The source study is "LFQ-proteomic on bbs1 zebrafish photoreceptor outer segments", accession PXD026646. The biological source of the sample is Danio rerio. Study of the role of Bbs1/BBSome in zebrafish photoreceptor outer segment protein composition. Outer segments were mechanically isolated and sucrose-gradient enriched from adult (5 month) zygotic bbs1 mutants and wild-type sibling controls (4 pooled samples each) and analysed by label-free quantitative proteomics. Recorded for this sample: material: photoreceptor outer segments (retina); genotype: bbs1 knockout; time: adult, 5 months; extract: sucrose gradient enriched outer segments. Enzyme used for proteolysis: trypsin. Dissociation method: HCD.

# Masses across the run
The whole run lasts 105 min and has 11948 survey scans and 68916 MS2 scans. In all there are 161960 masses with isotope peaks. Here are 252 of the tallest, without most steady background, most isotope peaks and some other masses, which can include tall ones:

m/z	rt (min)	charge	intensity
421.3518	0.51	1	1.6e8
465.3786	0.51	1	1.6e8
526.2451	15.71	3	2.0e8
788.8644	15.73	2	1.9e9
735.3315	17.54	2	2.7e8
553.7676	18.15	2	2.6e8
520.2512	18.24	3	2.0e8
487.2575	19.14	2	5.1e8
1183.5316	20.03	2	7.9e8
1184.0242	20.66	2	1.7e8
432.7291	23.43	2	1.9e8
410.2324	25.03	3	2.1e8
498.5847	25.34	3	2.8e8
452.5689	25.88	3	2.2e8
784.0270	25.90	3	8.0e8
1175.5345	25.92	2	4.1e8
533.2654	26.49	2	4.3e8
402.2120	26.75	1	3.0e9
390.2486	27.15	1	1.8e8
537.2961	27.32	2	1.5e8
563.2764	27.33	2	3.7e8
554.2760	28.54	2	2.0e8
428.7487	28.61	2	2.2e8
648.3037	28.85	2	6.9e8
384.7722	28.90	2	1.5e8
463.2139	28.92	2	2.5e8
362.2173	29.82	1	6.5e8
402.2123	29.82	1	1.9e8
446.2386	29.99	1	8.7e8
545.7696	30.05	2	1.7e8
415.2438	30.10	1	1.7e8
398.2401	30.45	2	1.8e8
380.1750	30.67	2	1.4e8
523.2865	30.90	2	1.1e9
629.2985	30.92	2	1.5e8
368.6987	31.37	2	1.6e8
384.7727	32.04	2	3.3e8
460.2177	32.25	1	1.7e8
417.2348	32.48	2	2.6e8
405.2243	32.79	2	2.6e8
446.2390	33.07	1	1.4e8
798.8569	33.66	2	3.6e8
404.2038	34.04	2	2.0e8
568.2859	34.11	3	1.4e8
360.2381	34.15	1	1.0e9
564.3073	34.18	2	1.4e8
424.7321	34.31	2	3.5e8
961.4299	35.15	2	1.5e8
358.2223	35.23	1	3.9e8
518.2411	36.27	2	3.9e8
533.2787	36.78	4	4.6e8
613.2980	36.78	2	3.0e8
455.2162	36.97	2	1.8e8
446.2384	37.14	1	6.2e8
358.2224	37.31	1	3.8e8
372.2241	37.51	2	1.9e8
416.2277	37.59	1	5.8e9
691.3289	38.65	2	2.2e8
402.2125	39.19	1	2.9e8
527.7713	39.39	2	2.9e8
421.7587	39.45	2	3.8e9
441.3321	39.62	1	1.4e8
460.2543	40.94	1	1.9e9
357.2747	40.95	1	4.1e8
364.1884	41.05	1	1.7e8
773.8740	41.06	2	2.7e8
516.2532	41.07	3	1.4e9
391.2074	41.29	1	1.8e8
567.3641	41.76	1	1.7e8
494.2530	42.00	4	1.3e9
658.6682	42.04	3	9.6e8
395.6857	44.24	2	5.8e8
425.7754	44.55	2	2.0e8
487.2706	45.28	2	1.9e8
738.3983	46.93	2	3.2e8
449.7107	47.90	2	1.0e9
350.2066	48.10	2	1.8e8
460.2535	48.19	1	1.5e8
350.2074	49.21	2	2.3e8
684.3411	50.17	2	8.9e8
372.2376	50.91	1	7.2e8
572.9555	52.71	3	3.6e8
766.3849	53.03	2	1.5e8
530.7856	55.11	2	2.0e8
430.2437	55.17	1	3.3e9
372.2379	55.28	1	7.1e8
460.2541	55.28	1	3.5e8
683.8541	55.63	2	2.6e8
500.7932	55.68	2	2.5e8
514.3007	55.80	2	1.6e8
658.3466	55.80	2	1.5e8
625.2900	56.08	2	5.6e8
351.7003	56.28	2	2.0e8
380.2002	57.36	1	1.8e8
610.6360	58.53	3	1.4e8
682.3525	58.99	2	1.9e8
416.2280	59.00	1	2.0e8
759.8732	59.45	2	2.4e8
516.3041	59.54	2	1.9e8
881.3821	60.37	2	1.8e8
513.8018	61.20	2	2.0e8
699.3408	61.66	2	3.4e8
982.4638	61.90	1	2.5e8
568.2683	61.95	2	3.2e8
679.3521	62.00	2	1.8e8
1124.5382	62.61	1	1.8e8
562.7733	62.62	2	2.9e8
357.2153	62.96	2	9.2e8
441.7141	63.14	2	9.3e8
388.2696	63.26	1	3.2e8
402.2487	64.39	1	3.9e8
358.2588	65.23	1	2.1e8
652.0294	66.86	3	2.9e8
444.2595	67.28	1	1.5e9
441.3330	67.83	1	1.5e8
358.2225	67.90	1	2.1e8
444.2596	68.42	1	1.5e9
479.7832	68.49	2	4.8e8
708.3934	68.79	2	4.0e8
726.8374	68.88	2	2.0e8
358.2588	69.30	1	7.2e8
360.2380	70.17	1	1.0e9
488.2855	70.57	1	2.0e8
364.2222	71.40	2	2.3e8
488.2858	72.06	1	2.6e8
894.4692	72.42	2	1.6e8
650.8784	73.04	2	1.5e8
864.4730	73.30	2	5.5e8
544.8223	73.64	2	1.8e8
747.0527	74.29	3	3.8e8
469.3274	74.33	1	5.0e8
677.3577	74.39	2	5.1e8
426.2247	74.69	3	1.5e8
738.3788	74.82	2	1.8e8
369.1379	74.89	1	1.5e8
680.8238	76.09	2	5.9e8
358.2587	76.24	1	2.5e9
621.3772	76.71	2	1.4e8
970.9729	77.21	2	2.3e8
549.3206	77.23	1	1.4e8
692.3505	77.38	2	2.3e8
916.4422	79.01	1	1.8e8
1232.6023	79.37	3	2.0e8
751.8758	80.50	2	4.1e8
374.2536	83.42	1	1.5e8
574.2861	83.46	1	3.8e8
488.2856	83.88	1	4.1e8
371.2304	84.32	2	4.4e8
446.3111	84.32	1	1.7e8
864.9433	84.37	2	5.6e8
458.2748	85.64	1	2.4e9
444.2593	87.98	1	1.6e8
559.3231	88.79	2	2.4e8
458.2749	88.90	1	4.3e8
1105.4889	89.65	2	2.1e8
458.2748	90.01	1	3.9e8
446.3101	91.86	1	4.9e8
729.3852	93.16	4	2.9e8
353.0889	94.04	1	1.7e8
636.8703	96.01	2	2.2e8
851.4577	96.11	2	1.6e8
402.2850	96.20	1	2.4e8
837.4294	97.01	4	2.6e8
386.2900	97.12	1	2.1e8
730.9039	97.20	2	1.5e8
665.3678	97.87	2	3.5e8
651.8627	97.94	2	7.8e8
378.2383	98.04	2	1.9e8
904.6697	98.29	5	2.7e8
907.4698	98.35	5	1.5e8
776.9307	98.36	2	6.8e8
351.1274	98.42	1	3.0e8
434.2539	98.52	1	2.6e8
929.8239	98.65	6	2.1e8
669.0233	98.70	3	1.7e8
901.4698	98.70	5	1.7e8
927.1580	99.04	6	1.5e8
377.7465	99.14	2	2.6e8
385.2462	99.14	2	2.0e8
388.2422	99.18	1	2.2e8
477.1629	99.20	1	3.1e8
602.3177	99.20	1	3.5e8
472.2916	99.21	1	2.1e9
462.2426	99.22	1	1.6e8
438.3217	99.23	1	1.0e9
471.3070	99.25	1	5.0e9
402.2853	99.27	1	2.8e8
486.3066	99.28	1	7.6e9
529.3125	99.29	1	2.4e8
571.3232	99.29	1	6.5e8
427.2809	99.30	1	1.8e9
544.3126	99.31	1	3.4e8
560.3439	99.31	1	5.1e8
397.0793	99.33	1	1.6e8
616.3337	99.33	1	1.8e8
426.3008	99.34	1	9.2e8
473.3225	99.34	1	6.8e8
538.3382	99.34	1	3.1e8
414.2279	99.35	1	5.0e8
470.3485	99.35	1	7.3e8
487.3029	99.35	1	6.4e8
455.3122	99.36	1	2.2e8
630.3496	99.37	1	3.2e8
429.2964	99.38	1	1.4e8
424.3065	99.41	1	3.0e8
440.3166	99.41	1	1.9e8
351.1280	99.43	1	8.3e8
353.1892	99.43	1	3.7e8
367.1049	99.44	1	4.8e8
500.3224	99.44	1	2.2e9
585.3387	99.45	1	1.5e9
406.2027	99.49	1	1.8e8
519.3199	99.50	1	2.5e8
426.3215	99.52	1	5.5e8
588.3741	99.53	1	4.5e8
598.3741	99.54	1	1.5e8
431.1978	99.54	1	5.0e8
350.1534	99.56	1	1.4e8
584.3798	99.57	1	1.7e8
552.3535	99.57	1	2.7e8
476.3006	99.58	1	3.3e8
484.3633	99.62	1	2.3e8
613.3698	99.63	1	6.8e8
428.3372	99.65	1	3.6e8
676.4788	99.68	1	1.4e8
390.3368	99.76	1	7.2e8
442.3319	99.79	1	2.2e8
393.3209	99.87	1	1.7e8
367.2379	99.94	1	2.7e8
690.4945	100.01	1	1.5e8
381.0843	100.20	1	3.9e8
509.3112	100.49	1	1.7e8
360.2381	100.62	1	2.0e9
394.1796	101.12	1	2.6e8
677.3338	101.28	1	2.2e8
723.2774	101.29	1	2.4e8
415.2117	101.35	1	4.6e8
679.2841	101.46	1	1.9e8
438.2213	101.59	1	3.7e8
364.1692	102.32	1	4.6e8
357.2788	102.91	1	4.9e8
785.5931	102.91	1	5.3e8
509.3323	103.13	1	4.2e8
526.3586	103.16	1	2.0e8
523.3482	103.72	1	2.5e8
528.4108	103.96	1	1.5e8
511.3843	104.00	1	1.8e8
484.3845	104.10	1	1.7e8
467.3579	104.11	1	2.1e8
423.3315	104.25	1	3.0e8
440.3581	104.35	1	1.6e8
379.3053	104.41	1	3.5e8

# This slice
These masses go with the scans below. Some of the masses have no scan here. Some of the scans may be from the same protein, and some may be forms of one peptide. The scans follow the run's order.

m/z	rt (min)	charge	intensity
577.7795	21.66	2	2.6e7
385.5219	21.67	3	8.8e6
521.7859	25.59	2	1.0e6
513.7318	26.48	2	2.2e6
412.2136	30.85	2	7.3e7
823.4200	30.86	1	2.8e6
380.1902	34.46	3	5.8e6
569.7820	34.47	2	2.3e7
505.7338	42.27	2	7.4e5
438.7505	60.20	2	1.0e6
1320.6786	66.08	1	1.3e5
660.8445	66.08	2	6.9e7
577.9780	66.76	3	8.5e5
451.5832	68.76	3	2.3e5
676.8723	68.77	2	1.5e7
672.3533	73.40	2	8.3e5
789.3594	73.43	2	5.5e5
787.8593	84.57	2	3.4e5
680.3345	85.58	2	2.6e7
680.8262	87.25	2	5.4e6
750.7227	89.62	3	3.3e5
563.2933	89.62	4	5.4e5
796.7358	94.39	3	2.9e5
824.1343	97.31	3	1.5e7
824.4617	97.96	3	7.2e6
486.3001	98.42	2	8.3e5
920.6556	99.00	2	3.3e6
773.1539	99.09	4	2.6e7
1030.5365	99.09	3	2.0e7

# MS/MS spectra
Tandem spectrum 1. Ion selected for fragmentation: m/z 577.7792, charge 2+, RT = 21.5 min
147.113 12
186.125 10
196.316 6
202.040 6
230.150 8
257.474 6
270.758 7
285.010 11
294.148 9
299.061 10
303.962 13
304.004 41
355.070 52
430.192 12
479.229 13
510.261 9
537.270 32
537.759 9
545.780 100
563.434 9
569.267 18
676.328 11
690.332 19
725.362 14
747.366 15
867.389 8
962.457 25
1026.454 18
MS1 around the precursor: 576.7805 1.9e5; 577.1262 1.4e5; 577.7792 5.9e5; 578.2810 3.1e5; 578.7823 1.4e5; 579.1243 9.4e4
First choice: KGEDFVANM(+15.99)K (confidence 0.99)
Assignments:
parent-CH4SO++ 545.780
y9-CH4SO+ 962.457
parent-NH3++ 569.267
y9+ 1026.454
b7+ 747.366
y6+ 725.362
y4+ 479.229
y1+ 147.113
b4+ 430.192
b6+ 676.328
b2+ 186.125
y2+ 294.148
y2-CH4SO+ 230.150

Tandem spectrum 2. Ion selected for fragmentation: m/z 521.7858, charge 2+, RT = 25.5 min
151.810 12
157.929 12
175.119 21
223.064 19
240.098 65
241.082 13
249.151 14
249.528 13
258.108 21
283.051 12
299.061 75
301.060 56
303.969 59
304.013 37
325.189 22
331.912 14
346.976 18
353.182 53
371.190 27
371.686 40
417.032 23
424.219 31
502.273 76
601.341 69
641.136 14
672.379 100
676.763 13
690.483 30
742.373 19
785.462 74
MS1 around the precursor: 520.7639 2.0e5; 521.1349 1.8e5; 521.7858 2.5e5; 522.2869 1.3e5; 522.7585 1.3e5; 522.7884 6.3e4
First choice: EQLAVQQAR (confidence 0.99)
Assignments:
y6+ 672.379
y4+ 502.273
y7+ 785.462
y5+ 601.341
b2-H2O+ 240.098
b3-H2O+ 353.182
b4-H2O+ 424.219
b3+ 371.190
y1+ 175.119
b2+ 258.108
b2-NH3+ 241.082

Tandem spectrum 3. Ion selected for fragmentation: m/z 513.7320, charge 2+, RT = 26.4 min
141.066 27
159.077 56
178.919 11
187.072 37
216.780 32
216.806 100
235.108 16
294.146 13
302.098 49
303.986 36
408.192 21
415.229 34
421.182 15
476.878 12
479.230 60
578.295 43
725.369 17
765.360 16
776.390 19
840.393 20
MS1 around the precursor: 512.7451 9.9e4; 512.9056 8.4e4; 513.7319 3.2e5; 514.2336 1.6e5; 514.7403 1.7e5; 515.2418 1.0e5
Compared with scan 1, the neutral mass is about 128.09 Da lighter. The peaks in common include scan 1's y2+, y4+ and y6+. Moved by the same mass: that scan's b4+ to 302.098 (b3+ here).
First choice: GEDFVANM(+15.99)K (confidence 0.99)
Assignments:
y4+ 479.230
a2+ 159.077
b3+ 302.098
y5+ 578.295
b2+ 187.072
y4-CH4SO+ 415.229
y3+ 408.192
y7+ 840.393
y7-CH4SO+ 776.390
y6+ 725.369
y2+ 294.146

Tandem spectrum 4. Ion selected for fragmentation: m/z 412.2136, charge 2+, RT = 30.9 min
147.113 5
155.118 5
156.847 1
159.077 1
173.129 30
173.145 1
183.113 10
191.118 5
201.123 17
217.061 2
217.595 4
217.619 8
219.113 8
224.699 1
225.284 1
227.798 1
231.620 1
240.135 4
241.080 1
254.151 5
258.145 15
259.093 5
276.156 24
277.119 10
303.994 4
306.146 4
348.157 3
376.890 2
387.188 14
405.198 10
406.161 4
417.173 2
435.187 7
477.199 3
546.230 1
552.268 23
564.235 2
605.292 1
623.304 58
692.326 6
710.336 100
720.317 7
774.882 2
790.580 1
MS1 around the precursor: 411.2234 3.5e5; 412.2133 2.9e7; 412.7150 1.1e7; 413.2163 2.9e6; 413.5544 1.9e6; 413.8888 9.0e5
First choice: LSAFEEK (confidence 0.99)
Assignments:
y6+ 710.336
y5+ 623.304
a2+ 173.129
y2+ 276.156
y4+ 552.268
b2+ 201.123
y2-H2O+ 258.145
y3-H2O+ 387.188
internal FE 277.119
b2-H2O+ 183.113
y3+ 405.198
internal AF 219.113
internal SAFE 435.187
y6-H2O+ 692.326
y1+ 147.113
internal AF-CO 191.118
internal EE 259.093
b3-H2O+ 254.151
internal SAF 306.146
internal FEE 406.161
internal AFEE 477.199
internal AFE 348.157
y5-H2O+ 605.292
internal EE-H2O 241.080
internal SA 159.077

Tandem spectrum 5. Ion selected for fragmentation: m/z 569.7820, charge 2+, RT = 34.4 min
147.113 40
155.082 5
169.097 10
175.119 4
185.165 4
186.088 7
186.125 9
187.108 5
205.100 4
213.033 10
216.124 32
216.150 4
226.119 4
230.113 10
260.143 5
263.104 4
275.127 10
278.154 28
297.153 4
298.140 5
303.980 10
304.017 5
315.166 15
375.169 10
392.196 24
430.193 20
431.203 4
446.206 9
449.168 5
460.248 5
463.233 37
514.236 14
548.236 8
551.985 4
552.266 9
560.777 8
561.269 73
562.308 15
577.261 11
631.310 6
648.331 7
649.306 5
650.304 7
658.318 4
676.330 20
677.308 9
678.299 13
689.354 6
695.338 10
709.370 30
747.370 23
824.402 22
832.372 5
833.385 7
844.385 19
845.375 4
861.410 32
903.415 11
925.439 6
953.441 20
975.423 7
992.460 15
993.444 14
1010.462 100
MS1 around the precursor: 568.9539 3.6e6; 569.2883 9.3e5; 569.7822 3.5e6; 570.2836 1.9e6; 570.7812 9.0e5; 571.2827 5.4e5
Compared with scan 1, the neutral mass is about 15.99 Da lighter. Recurring here: that scan's b2+, b4+, b6+, b7+ and y1+. Shifted by that mass: that scan's y2+ to 278.154, y4+ to 463.233, y6+ to 709.370, y9+ to 1010.462.
First choice: KGEDFVANMK (confidence 0.99)
Assignments:
y9+ 1010.462
parent-NH3++ 561.269
y1+ 147.113
y4+ 463.233
b8+ 861.410
y6+ 709.370
y2+ 278.154
y3+ 392.196
b7+ 747.370
y7+ 824.402
b6+ 676.330
y8+ 953.441
b4+ 430.193
b8-NH3+ 844.385
y5+ 562.308
b9+ 992.460
b3+ 315.166
y9-NH3+ 993.444
b5+ 577.261
y3-NH3+ 375.169
b2-NH3+ 169.097
b2+ 186.125
y4-NH3+ 446.206
parent-H2O++ 560.777
a6+ 648.331
internal AN 186.088
b9-NH3+ 975.423
y2-H2O+ 260.143
b3-NH3+ 298.140
internal GEDF 449.168
b6-H2O+ 658.318
b3-H2O+ 297.153
internal DF 263.104

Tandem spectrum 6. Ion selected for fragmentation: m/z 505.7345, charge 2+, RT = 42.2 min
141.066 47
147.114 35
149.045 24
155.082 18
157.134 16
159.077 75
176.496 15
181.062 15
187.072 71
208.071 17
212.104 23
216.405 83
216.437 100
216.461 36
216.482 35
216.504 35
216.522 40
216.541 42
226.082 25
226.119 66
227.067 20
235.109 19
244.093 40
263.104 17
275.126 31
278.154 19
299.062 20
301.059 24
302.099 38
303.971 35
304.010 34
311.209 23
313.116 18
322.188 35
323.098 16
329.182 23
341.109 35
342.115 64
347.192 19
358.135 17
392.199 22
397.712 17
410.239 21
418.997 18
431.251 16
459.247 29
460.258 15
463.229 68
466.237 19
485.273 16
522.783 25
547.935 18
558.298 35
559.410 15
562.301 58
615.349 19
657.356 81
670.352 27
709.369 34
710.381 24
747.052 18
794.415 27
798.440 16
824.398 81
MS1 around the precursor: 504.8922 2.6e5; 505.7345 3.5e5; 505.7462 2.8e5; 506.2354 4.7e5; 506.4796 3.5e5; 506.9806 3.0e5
Compared with scan 3, the neutral mass is about 15.99 Da lighter. The peaks in common include that scan's b2+ and b3+. Shifted by that mass: scan 3's y2+ to 278.154, y3+ to 392.199, y4+ to 463.229, y5+ to 562.301, y6+ to 709.369.
First choice: GEDFVANMK (confidence 0.99)
Assignments:
y7+ 824.398
a2+ 159.077
b2+ 187.072
y4+ 463.229
y5+ 562.301
b3+ 302.099
y1+ 147.114
y6+ 709.369
y3+ 392.199
y2+ 278.154

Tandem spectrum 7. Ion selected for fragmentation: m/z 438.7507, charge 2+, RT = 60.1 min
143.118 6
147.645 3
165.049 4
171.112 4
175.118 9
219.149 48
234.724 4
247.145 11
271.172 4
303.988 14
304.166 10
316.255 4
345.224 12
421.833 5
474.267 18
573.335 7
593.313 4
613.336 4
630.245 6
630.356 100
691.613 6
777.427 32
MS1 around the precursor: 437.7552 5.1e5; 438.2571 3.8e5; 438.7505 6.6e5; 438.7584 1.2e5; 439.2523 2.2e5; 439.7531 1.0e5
First choice: VFGVEGLR (confidence 0.99)
Assignments:
y6+ 630.356
a2+ 219.149
y7+ 777.427
y4+ 474.267
y3+ 345.224
b2+ 247.145
b3+ 304.166
y1+ 175.118
y5+ 573.335
internal GL-CO 143.118
y6-NH3+ 613.336
internal GL 171.112

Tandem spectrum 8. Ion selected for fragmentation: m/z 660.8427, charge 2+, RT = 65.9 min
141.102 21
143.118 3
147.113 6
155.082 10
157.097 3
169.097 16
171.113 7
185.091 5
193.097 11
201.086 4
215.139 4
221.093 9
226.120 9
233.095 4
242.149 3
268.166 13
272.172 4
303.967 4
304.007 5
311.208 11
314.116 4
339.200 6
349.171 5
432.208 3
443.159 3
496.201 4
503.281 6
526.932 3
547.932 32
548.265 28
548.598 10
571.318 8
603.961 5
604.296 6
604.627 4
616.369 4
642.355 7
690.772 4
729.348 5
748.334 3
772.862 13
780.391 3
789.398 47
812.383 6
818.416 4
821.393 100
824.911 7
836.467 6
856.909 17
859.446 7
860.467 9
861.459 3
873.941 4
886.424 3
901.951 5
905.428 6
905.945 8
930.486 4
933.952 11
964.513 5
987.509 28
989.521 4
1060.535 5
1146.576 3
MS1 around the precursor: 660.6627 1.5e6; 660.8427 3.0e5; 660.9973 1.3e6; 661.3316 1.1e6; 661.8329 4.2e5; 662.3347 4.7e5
First choice: GYIGADQLGDALK (confidence 0.90)
Assignments:
y10+ 987.509
a2+ 193.097
b2+ 221.093
y8+ 859.446
y5+ 503.281
y1+ 147.113
y9+ 930.486
y6+ 616.369
b8+ 818.416
Further peaks fit a co-eluting peptide: EMAEAFAGEIPR [z=2] - y2+ 272.172, y5+ 571.318, y6+ 642.355, y8+ 860.467, y10+ 1060.535

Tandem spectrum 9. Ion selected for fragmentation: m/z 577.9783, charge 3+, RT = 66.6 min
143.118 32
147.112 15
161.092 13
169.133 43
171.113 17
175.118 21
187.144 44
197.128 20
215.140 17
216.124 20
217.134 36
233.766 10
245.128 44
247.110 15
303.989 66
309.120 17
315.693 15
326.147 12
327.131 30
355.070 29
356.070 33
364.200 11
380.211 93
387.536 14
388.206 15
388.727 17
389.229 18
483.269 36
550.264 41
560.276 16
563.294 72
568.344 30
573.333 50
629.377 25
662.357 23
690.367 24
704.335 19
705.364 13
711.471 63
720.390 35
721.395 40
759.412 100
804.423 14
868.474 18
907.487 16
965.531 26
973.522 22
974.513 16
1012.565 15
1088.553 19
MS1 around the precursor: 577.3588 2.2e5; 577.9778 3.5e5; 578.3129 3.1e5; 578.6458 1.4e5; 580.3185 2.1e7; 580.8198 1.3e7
First choice: GLPSLHDPGVPVYQPR (confidence 0.90)
Assignments:
y6+ 759.412
y6++ 380.211
y4+ 563.294
internal PSLHD 550.264
a2+ 143.118
y5+ 662.357
b10+ 973.522
y1+ 175.118
b2+ 171.113
y9+ 1012.565

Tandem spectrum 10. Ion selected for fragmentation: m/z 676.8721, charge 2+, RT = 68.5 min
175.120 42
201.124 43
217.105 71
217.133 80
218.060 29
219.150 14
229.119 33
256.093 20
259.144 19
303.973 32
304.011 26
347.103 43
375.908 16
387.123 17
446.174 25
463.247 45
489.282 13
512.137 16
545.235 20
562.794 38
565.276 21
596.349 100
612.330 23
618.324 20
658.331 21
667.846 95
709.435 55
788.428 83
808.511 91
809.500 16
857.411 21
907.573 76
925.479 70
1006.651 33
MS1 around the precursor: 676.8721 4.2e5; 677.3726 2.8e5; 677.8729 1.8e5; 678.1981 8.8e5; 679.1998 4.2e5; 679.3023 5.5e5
First choice: GC(+57.02)EVVVIPAGVPR (confidence 0.99)
Assignments:
y6+ 596.349
y8+ 808.511
y9+ 907.573
b9+ 925.479
y7+ 709.435
b3+ 347.103
internal EV-CO 201.124
y1+ 175.120
y10+ 1006.651
internal EV 229.119
b2+ 218.060
b4+ 446.174
b5+ 545.235

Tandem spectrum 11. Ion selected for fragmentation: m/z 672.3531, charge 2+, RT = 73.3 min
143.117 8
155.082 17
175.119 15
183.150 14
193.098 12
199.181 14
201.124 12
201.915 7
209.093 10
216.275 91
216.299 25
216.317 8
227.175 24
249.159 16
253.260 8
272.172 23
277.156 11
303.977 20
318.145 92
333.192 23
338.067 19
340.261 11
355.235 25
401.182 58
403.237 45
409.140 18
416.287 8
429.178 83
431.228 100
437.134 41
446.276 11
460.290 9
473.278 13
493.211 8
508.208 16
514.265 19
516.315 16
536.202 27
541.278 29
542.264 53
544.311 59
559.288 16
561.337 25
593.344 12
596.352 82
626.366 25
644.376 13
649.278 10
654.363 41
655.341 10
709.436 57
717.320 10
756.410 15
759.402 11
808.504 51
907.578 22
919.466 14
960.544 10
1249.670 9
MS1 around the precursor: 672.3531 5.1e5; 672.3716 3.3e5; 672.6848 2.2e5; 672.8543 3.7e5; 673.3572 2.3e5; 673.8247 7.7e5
Against scan 10, the neutral mass is about 9.04 Da lighter. Recurring here: that scan's y1+, y6+, y7+, y8+ and y9+. Shifted by that mass: scan 10's b3+ to 338.067, b4+ to 437.134, b5+ to 536.202.
First choice: GC(+47.98)EVVVIPAGVPR (confidence 0.85); else another sequence or form (confidence 0.15)
Assignments:
y6+ 596.352
y7+ 709.436
y8+ 808.504
b4+ 437.134
b5+ 536.202
y2+ 272.172
y9+ 907.578
b3+ 338.067
a4+ 409.140
a5+ 508.208
y1+ 175.119

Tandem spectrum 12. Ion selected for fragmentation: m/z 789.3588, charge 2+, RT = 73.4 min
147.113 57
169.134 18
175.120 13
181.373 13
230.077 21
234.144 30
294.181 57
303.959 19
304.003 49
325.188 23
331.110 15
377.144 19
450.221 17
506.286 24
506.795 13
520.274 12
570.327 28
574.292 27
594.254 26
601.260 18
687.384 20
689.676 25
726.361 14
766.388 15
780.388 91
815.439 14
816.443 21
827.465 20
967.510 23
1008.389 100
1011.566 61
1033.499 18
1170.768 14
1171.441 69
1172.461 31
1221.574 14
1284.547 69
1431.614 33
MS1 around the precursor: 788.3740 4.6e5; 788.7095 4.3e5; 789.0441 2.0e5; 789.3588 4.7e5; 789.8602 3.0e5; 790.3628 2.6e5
First choice: (+42.01)-TGREDEYDYLFK (confidence 0.75); else another sequence or form (confidence 0.25)
Assignments:
b8+ 1008.389
b9+ 1171.441
b10+ 1284.547
y1+ 147.113
y2+ 294.181
b11+ 1431.614
y4+ 570.327
b5+ 601.260

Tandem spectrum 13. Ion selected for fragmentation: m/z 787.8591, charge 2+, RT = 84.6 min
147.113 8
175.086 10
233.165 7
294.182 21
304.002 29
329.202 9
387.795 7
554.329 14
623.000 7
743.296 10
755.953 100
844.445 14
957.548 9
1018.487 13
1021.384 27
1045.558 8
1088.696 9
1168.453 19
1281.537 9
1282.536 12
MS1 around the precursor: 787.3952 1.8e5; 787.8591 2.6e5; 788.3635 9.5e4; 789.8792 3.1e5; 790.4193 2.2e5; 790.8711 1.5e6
First choice: (+42.01)-ANRDDEYDFLFK (confidence 0.90)
Assignments:
b8+ 1021.384
y2+ 294.182
b9+ 1168.453
y4+ 554.329
b10+ iso1 1282.536
b6+ 743.296
b10+ 1281.537
y1+ 147.113

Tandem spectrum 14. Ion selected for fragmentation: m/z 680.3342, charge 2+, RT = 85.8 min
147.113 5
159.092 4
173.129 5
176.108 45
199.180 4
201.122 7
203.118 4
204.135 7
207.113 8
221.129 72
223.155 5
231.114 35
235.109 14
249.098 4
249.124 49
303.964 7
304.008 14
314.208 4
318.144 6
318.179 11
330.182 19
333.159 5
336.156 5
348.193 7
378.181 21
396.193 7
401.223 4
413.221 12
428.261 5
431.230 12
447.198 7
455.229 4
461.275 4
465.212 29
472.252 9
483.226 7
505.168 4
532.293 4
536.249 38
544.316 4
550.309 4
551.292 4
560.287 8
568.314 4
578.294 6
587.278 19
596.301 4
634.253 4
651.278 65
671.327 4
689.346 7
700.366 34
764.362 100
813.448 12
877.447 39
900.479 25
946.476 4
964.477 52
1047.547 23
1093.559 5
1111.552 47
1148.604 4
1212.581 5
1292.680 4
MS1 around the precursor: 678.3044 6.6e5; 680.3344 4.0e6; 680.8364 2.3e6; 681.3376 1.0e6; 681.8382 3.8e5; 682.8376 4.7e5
First choice: FTFSLLDAM(+15.99)NGK (confidence 0.99)
Assignments:
y7+ 764.362
a2+ 221.129
y6+ 651.278
y9+ 964.477
b2+ 249.124
y10+ 1111.552
y8+ 877.447
y5+ 536.249
b2-H2O+ 231.114
y7-CH4SO+ 700.366
y4+ 465.212
y9-CH4SO+ 900.479
y10-CH4SO+ 1047.547
b3-H2O+ 378.181
internal FSL-H2O 330.182
y6-CH4SO+ 587.278
internal FS 235.109
y8-CH4SO+ 813.448
y3+ 318.179
y5-CH4SO+ 472.252
internal FS-CO 207.113
b4+ 483.226
b3+ 396.193
internal FSL 348.193
y2+ 204.135
internal SL 201.122
internal TFS-H2O 318.144
b5-H2O+ 578.294
y11+ 1212.581
y1+ 147.113
internal TFS 336.156
internal SL-CO 173.129
a4+ 455.229
a5+ 568.314
y11-CH4SO+ 1148.604
b5+ 596.301
y9-H2O+ 946.476
internal FSLL 461.275
y6-NH3+ 634.253
parent-H2O++ 671.327
internal SLL 314.208

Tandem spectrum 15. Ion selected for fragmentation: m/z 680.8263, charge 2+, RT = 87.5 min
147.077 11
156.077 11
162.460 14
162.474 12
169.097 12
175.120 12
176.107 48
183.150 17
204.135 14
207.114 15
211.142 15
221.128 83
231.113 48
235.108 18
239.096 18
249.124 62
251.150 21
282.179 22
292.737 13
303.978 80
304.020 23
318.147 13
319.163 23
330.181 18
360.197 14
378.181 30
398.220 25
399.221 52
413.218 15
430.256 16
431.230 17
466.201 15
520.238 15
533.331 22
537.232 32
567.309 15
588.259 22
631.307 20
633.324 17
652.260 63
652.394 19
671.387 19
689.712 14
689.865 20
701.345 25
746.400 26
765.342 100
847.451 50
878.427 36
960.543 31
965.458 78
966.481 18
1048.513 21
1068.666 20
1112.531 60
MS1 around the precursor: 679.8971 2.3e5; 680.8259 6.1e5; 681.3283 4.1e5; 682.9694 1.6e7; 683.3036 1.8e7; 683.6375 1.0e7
Compared with scan 14, the neutral mass is about 0.98 Da heavier. The peaks in common include scan 14's b2+ and y2+. Shifted by that mass: that scan's y3+ to 319.163, y4+ to 466.201, y5+ to 537.232, y6+ to 652.260, y7+ to 765.342.
First choice: FTFSLLDAM(+15.99)N(+0.98)GK (confidence 0.99)
Assignments:
y7+ 765.342
a2+ 221.128
y9+ 965.458
y6+ 652.260
b2+ 249.124
y10+ 1112.531
b2-H2O+ 231.113
y8+ 878.427
y5+ 537.232
b3-H2O+ 378.181
y7-CH4SO+ 701.345
y3+ 319.163
y6-CH4SO+ 588.259
internal FS 235.108
internal FS-CO 207.114
y4+ 466.201
y2+ 204.135

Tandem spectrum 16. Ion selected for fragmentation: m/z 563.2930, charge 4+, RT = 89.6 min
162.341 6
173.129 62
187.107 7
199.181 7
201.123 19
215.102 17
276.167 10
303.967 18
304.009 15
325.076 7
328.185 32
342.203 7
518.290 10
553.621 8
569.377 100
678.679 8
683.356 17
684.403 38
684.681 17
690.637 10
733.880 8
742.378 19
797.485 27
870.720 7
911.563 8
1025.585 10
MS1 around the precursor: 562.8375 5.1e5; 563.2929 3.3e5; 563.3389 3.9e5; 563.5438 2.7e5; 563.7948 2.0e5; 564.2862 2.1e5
First choice: SLFDIAHTPGVAADLSHIETR (confidence 0.90)
Assignments:
a2+ 173.129
y6+ 742.378
b2+ 201.123
y13++ 683.356
y4+ 518.290
y2+ 276.167
y14++ 733.880

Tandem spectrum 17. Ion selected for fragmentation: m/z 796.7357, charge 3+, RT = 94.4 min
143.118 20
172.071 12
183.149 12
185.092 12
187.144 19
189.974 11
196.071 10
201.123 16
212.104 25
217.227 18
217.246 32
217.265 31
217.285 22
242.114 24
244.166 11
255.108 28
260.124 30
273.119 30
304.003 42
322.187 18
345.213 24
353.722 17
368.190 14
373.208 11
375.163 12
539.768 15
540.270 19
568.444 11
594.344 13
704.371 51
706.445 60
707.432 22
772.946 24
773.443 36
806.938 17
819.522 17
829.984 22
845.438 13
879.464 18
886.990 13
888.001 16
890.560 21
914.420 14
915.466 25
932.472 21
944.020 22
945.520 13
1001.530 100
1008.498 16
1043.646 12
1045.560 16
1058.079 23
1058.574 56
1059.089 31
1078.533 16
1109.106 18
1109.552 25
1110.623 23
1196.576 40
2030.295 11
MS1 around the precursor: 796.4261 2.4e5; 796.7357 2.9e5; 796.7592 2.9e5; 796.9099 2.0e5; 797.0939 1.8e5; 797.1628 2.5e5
First choice: DHPILQPNYLSTETDVLEFR isolated at M+1 (confidence 0.90)
Assignments:
b6+ 704.371
y10+ 1196.576
y9+ 1109.552
b8+ 915.466
b9++ iso1 540.270
y2+ 322.187
y7+ 879.464
y8+ 1008.498
b9+ 1078.533
b9++ 539.768

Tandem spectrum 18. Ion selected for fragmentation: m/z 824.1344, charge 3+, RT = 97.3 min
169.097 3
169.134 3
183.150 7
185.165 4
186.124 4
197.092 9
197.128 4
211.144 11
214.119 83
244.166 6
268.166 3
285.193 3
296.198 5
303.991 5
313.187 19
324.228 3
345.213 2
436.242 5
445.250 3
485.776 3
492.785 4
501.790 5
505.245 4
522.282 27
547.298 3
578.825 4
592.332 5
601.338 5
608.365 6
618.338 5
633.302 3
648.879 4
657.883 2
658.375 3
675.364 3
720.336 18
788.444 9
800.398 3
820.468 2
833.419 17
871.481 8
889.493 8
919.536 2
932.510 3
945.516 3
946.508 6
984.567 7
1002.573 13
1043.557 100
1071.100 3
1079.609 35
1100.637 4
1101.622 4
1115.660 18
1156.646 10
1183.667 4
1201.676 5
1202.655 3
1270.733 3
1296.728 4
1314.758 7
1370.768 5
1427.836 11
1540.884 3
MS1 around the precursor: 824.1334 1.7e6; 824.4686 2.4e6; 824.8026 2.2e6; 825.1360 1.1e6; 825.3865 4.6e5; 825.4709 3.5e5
First choice: VNVPVVGGHAGITIIPLISQC(+57.02)TPK (confidence 0.99)
Assignments:
y9+ 1043.557
b2+ 214.119
y21++ 1079.609
y9++ 522.282
b3+ 313.187
y6+ 720.336
y7+ 833.419
b15+ 1427.836
internal IP 211.144
y10+ 1156.646
b2-NH3+ 197.092
b14+ 1314.758
internal IP-CO 183.150
y8+ 946.508
y2+ 244.166
y12+ 1370.768
b13++ 601.338
b13-H2O++ 592.332
b13+ 1201.676
internal VPV 296.198
internal VP 197.128
y4+ 505.245
b12+ 1100.637
a2+ 186.124
b14-H2O++ 648.879
y10++ 578.825
b14-H2O+ 1296.728
b13-H2O+ 1183.667
y21-NH3++ 1071.100
a3+ 285.193
internal PVVGGH 547.298
internal IIP 324.228
y14+ 1540.884
y5+ 633.302
internal VP-CO 169.134
y3+ 345.213
b14++ 657.883

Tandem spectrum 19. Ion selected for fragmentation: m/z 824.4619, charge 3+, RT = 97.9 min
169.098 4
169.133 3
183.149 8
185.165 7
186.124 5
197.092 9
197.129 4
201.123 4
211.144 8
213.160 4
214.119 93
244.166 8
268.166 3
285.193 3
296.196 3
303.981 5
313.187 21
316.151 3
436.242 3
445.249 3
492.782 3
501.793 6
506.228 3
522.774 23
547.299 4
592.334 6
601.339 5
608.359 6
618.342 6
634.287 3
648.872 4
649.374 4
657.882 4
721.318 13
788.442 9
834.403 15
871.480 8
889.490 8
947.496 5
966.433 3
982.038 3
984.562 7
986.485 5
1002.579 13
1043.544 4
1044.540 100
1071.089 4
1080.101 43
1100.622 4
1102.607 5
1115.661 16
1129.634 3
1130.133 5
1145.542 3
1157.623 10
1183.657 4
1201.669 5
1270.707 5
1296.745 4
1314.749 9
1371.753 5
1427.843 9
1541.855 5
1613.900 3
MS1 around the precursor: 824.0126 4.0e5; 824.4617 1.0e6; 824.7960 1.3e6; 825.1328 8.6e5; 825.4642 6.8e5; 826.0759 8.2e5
Compared with scan 18, the neutral mass is about 0.98 Da heavier. Shared peaks include that scan's b3+, b12+, b13+, b13++, b14+, b14++, b15+ and y2+. Shifted by that mass: scan 18's y5+ to 634.287, y6+ to 721.318, y7+ to 834.403, y8+ to 947.496, y9+ to 1044.540.
First choice: VNVPVVGGHAGITIIPLISQ(+0.98)C(+57.02)TPK (confidence 0.75); else another sequence or form (confidence 0.25)
Assignments:
y9+ 1044.540
b2+ 214.119
y21++ 1080.101
y9++ 522.774
b3+ 313.187
y7+ 834.403
y6+ 721.318
y10+ 1157.623
b15+ 1427.843
b14+ 1314.749
b2-NH3+ 197.092
internal IP 211.144
y2+ 244.166
internal IP-CO 183.149
b13-H2O++ 592.334
b13++ 601.339
y22++ iso1 1130.133
y8+ 947.496
a2+ 186.124
y11+ 1270.707
y12+ 1371.753
b13+ 1201.669
y14+ 1541.855
internal VP 197.129
b14-H2O+ 1296.745
b14++ 657.882
internal PVVGGH 547.299
b14-NH3++ 649.374
b13-H2O+ 1183.657
b12+ 1100.622
y21-H2O++ 1071.089
b14-H2O++ 648.872
internal IS 201.123
y22++ 1129.634
internal VP-CO 169.133
y19++ 982.038
y5+ 634.287
a3+ 285.193
internal VPV 296.196

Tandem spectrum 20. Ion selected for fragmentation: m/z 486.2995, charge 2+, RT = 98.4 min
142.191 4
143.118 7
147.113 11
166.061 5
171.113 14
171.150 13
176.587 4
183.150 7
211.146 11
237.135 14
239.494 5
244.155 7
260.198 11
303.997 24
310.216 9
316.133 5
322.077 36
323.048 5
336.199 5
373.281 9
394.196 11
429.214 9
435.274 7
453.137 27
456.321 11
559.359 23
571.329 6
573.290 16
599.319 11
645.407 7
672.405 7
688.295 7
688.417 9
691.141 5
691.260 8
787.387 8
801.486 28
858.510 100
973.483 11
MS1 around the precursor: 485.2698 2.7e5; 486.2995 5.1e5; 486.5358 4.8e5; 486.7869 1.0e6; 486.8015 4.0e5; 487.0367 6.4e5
First choice: IGLEWLLK (confidence 0.99)
Assignments:
y7+ 858.510
y6+ 801.486
y4+ 559.359
b2+ 171.113
y2+ 260.198
y1+ 147.113
b5+ 599.319
y3+ 373.281
internal LEW 429.214
a2+ 143.118

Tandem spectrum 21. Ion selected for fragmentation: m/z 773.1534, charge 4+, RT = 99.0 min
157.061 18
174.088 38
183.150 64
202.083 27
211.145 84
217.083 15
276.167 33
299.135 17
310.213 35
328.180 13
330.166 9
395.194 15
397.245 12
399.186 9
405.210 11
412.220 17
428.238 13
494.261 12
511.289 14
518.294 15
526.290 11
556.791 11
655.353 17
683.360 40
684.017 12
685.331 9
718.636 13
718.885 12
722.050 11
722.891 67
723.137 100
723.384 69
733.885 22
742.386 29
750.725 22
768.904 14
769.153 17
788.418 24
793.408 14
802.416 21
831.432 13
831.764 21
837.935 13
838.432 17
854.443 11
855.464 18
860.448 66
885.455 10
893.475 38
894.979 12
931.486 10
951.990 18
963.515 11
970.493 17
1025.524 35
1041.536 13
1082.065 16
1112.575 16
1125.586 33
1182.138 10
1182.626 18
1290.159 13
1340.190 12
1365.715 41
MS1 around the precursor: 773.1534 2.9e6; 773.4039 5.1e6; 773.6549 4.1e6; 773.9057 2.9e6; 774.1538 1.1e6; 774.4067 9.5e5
Against scan 16, the neutral mass is about 839.44 Da heavier. Shared peaks include scan 16's y2+, y4+, y6+, y13++ and y14++.
First choice: NSPLVSELSLFDIAHTPGVAADLSHIETR (confidence 0.99)
Assignments:
y27++++ iso1 723.137
internal PL 211.145
y27++++ iso2 723.384
y27++++ 722.891
y24+++ 860.448
internal PL-CO 183.150
y13+ 1365.715
y13++ 683.360
a2+ 174.088
internal PLV 310.213
y19++ 1025.524
y21++ 1125.586
y2+ 276.167
y6+ 742.386
b2+ 202.083
y22+++ 788.418
y21+++ 750.725
y14++ 733.885
y23+++ iso1 831.764
y15++ 802.416
y18++ 951.990
y7+ 855.464
y16++ iso1 838.432
y8+ 970.493
b3+ 299.135
parent-NH3++++ iso1 769.153
b4+ 412.220
y5+ 655.353
y20++ 1082.065
y10+ 1112.575
internal SE 217.083
y4+ 518.294
b4-NH3+ 395.194
y15-H2O++ 793.408
parent-NH3++++ 768.904
b5+ 511.289
y9+ 1041.536
y24++ 1290.159
y7++ 428.238
y16++ 837.935
y5++ 328.180
y23+++ 831.432
internal SPLV 397.245
b5-NH3+ 494.261
y19+++ 684.017
y27+++ 963.515
y3+ 405.210
internal PLVSE 526.290
y10++ 556.791
b16-NH3++ 854.443
internal SEL 330.166

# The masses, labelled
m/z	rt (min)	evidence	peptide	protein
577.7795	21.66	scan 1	KGEDFVANM(+15.99)K	mdh2
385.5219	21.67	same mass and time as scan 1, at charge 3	KGEDFVANM(+15.99)K	mdh2
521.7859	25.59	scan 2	EQLAVQQAR	aldh3a2a
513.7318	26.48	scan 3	GEDFVANM(+15.99)K	mdh2
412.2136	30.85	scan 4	LSAFEEK	mdh2
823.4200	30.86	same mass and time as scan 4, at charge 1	LSAFEEK	mdh2
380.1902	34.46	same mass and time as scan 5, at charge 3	KGEDFVANMK	mdh2
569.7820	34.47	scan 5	KGEDFVANMK	mdh2
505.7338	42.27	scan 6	GEDFVANMK	mdh2
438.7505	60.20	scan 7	VFGVEGLR	chdh
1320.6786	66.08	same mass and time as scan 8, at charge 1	GYIGADQLGDALK	mdh2
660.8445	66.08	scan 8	GYIGADQLGDALK	mdh2
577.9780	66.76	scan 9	GLPSLHDPGVPVYQPR	chdh
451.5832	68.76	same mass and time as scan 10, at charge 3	GC(+57.02)EVVVIPAGVPR	mdh2
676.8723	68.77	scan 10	GC(+57.02)EVVVIPAGVPR	mdh2
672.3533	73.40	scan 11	GC(+47.98)EVVVIPAGVPR	mdh2
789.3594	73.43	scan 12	(+42.01)-TGREDEYDYLFK (uncertain)	a variant or close relative of rab11bb, if the peptide is right
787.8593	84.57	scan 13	(+42.01)-ANRDDEYDFLFK	rab11bb
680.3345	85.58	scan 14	FTFSLLDAM(+15.99)NGK	mdh2
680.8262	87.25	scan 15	FTFSLLDAM(+15.99)N(+0.98)GK	mdh2
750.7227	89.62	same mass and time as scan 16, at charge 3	SLFDIAHTPGVAADLSHIETR	mdh2
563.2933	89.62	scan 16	SLFDIAHTPGVAADLSHIETR	mdh2
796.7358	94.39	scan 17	DHPILQPNYLSTETDVLEFR isolated at M+1	chdh
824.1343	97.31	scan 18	VNVPVVGGHAGITIIPLISQC(+57.02)TPK	mdh2
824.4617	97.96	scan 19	VNVPVVGGHAGITIIPLISQ(+0.98)C(+57.02)TPK (uncertain)	mdh2, if the peptide is right
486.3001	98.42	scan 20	IGLEWLLK	chdh
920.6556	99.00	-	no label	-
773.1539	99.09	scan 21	NSPLVSELSLFDIAHTPGVAADLSHIETR	mdh2
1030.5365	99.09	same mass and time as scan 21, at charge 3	NSPLVSELSLFDIAHTPGVAADLSHIETR	mdh2

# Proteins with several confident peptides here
- Scans 1, 3, 4, 5, 6, 8, 10, 11, 14, 15, 16, 18 and 21: 9 peptides of Malate dehydrogenase (mdh2, Q7T334). These scans cover residues 45-73, 78-103, 191-214, 257-268, 307-313 and 328-337 of its 337 residues. Scan 19 may belong here too.
- Scans 7, 9, 17 and 20: 4 peptides of Choline dehydrogenase (chdh, E7EY13). These scans cover residues 358-365, 438-457, 528-535 and 567-582 of its 585 residues.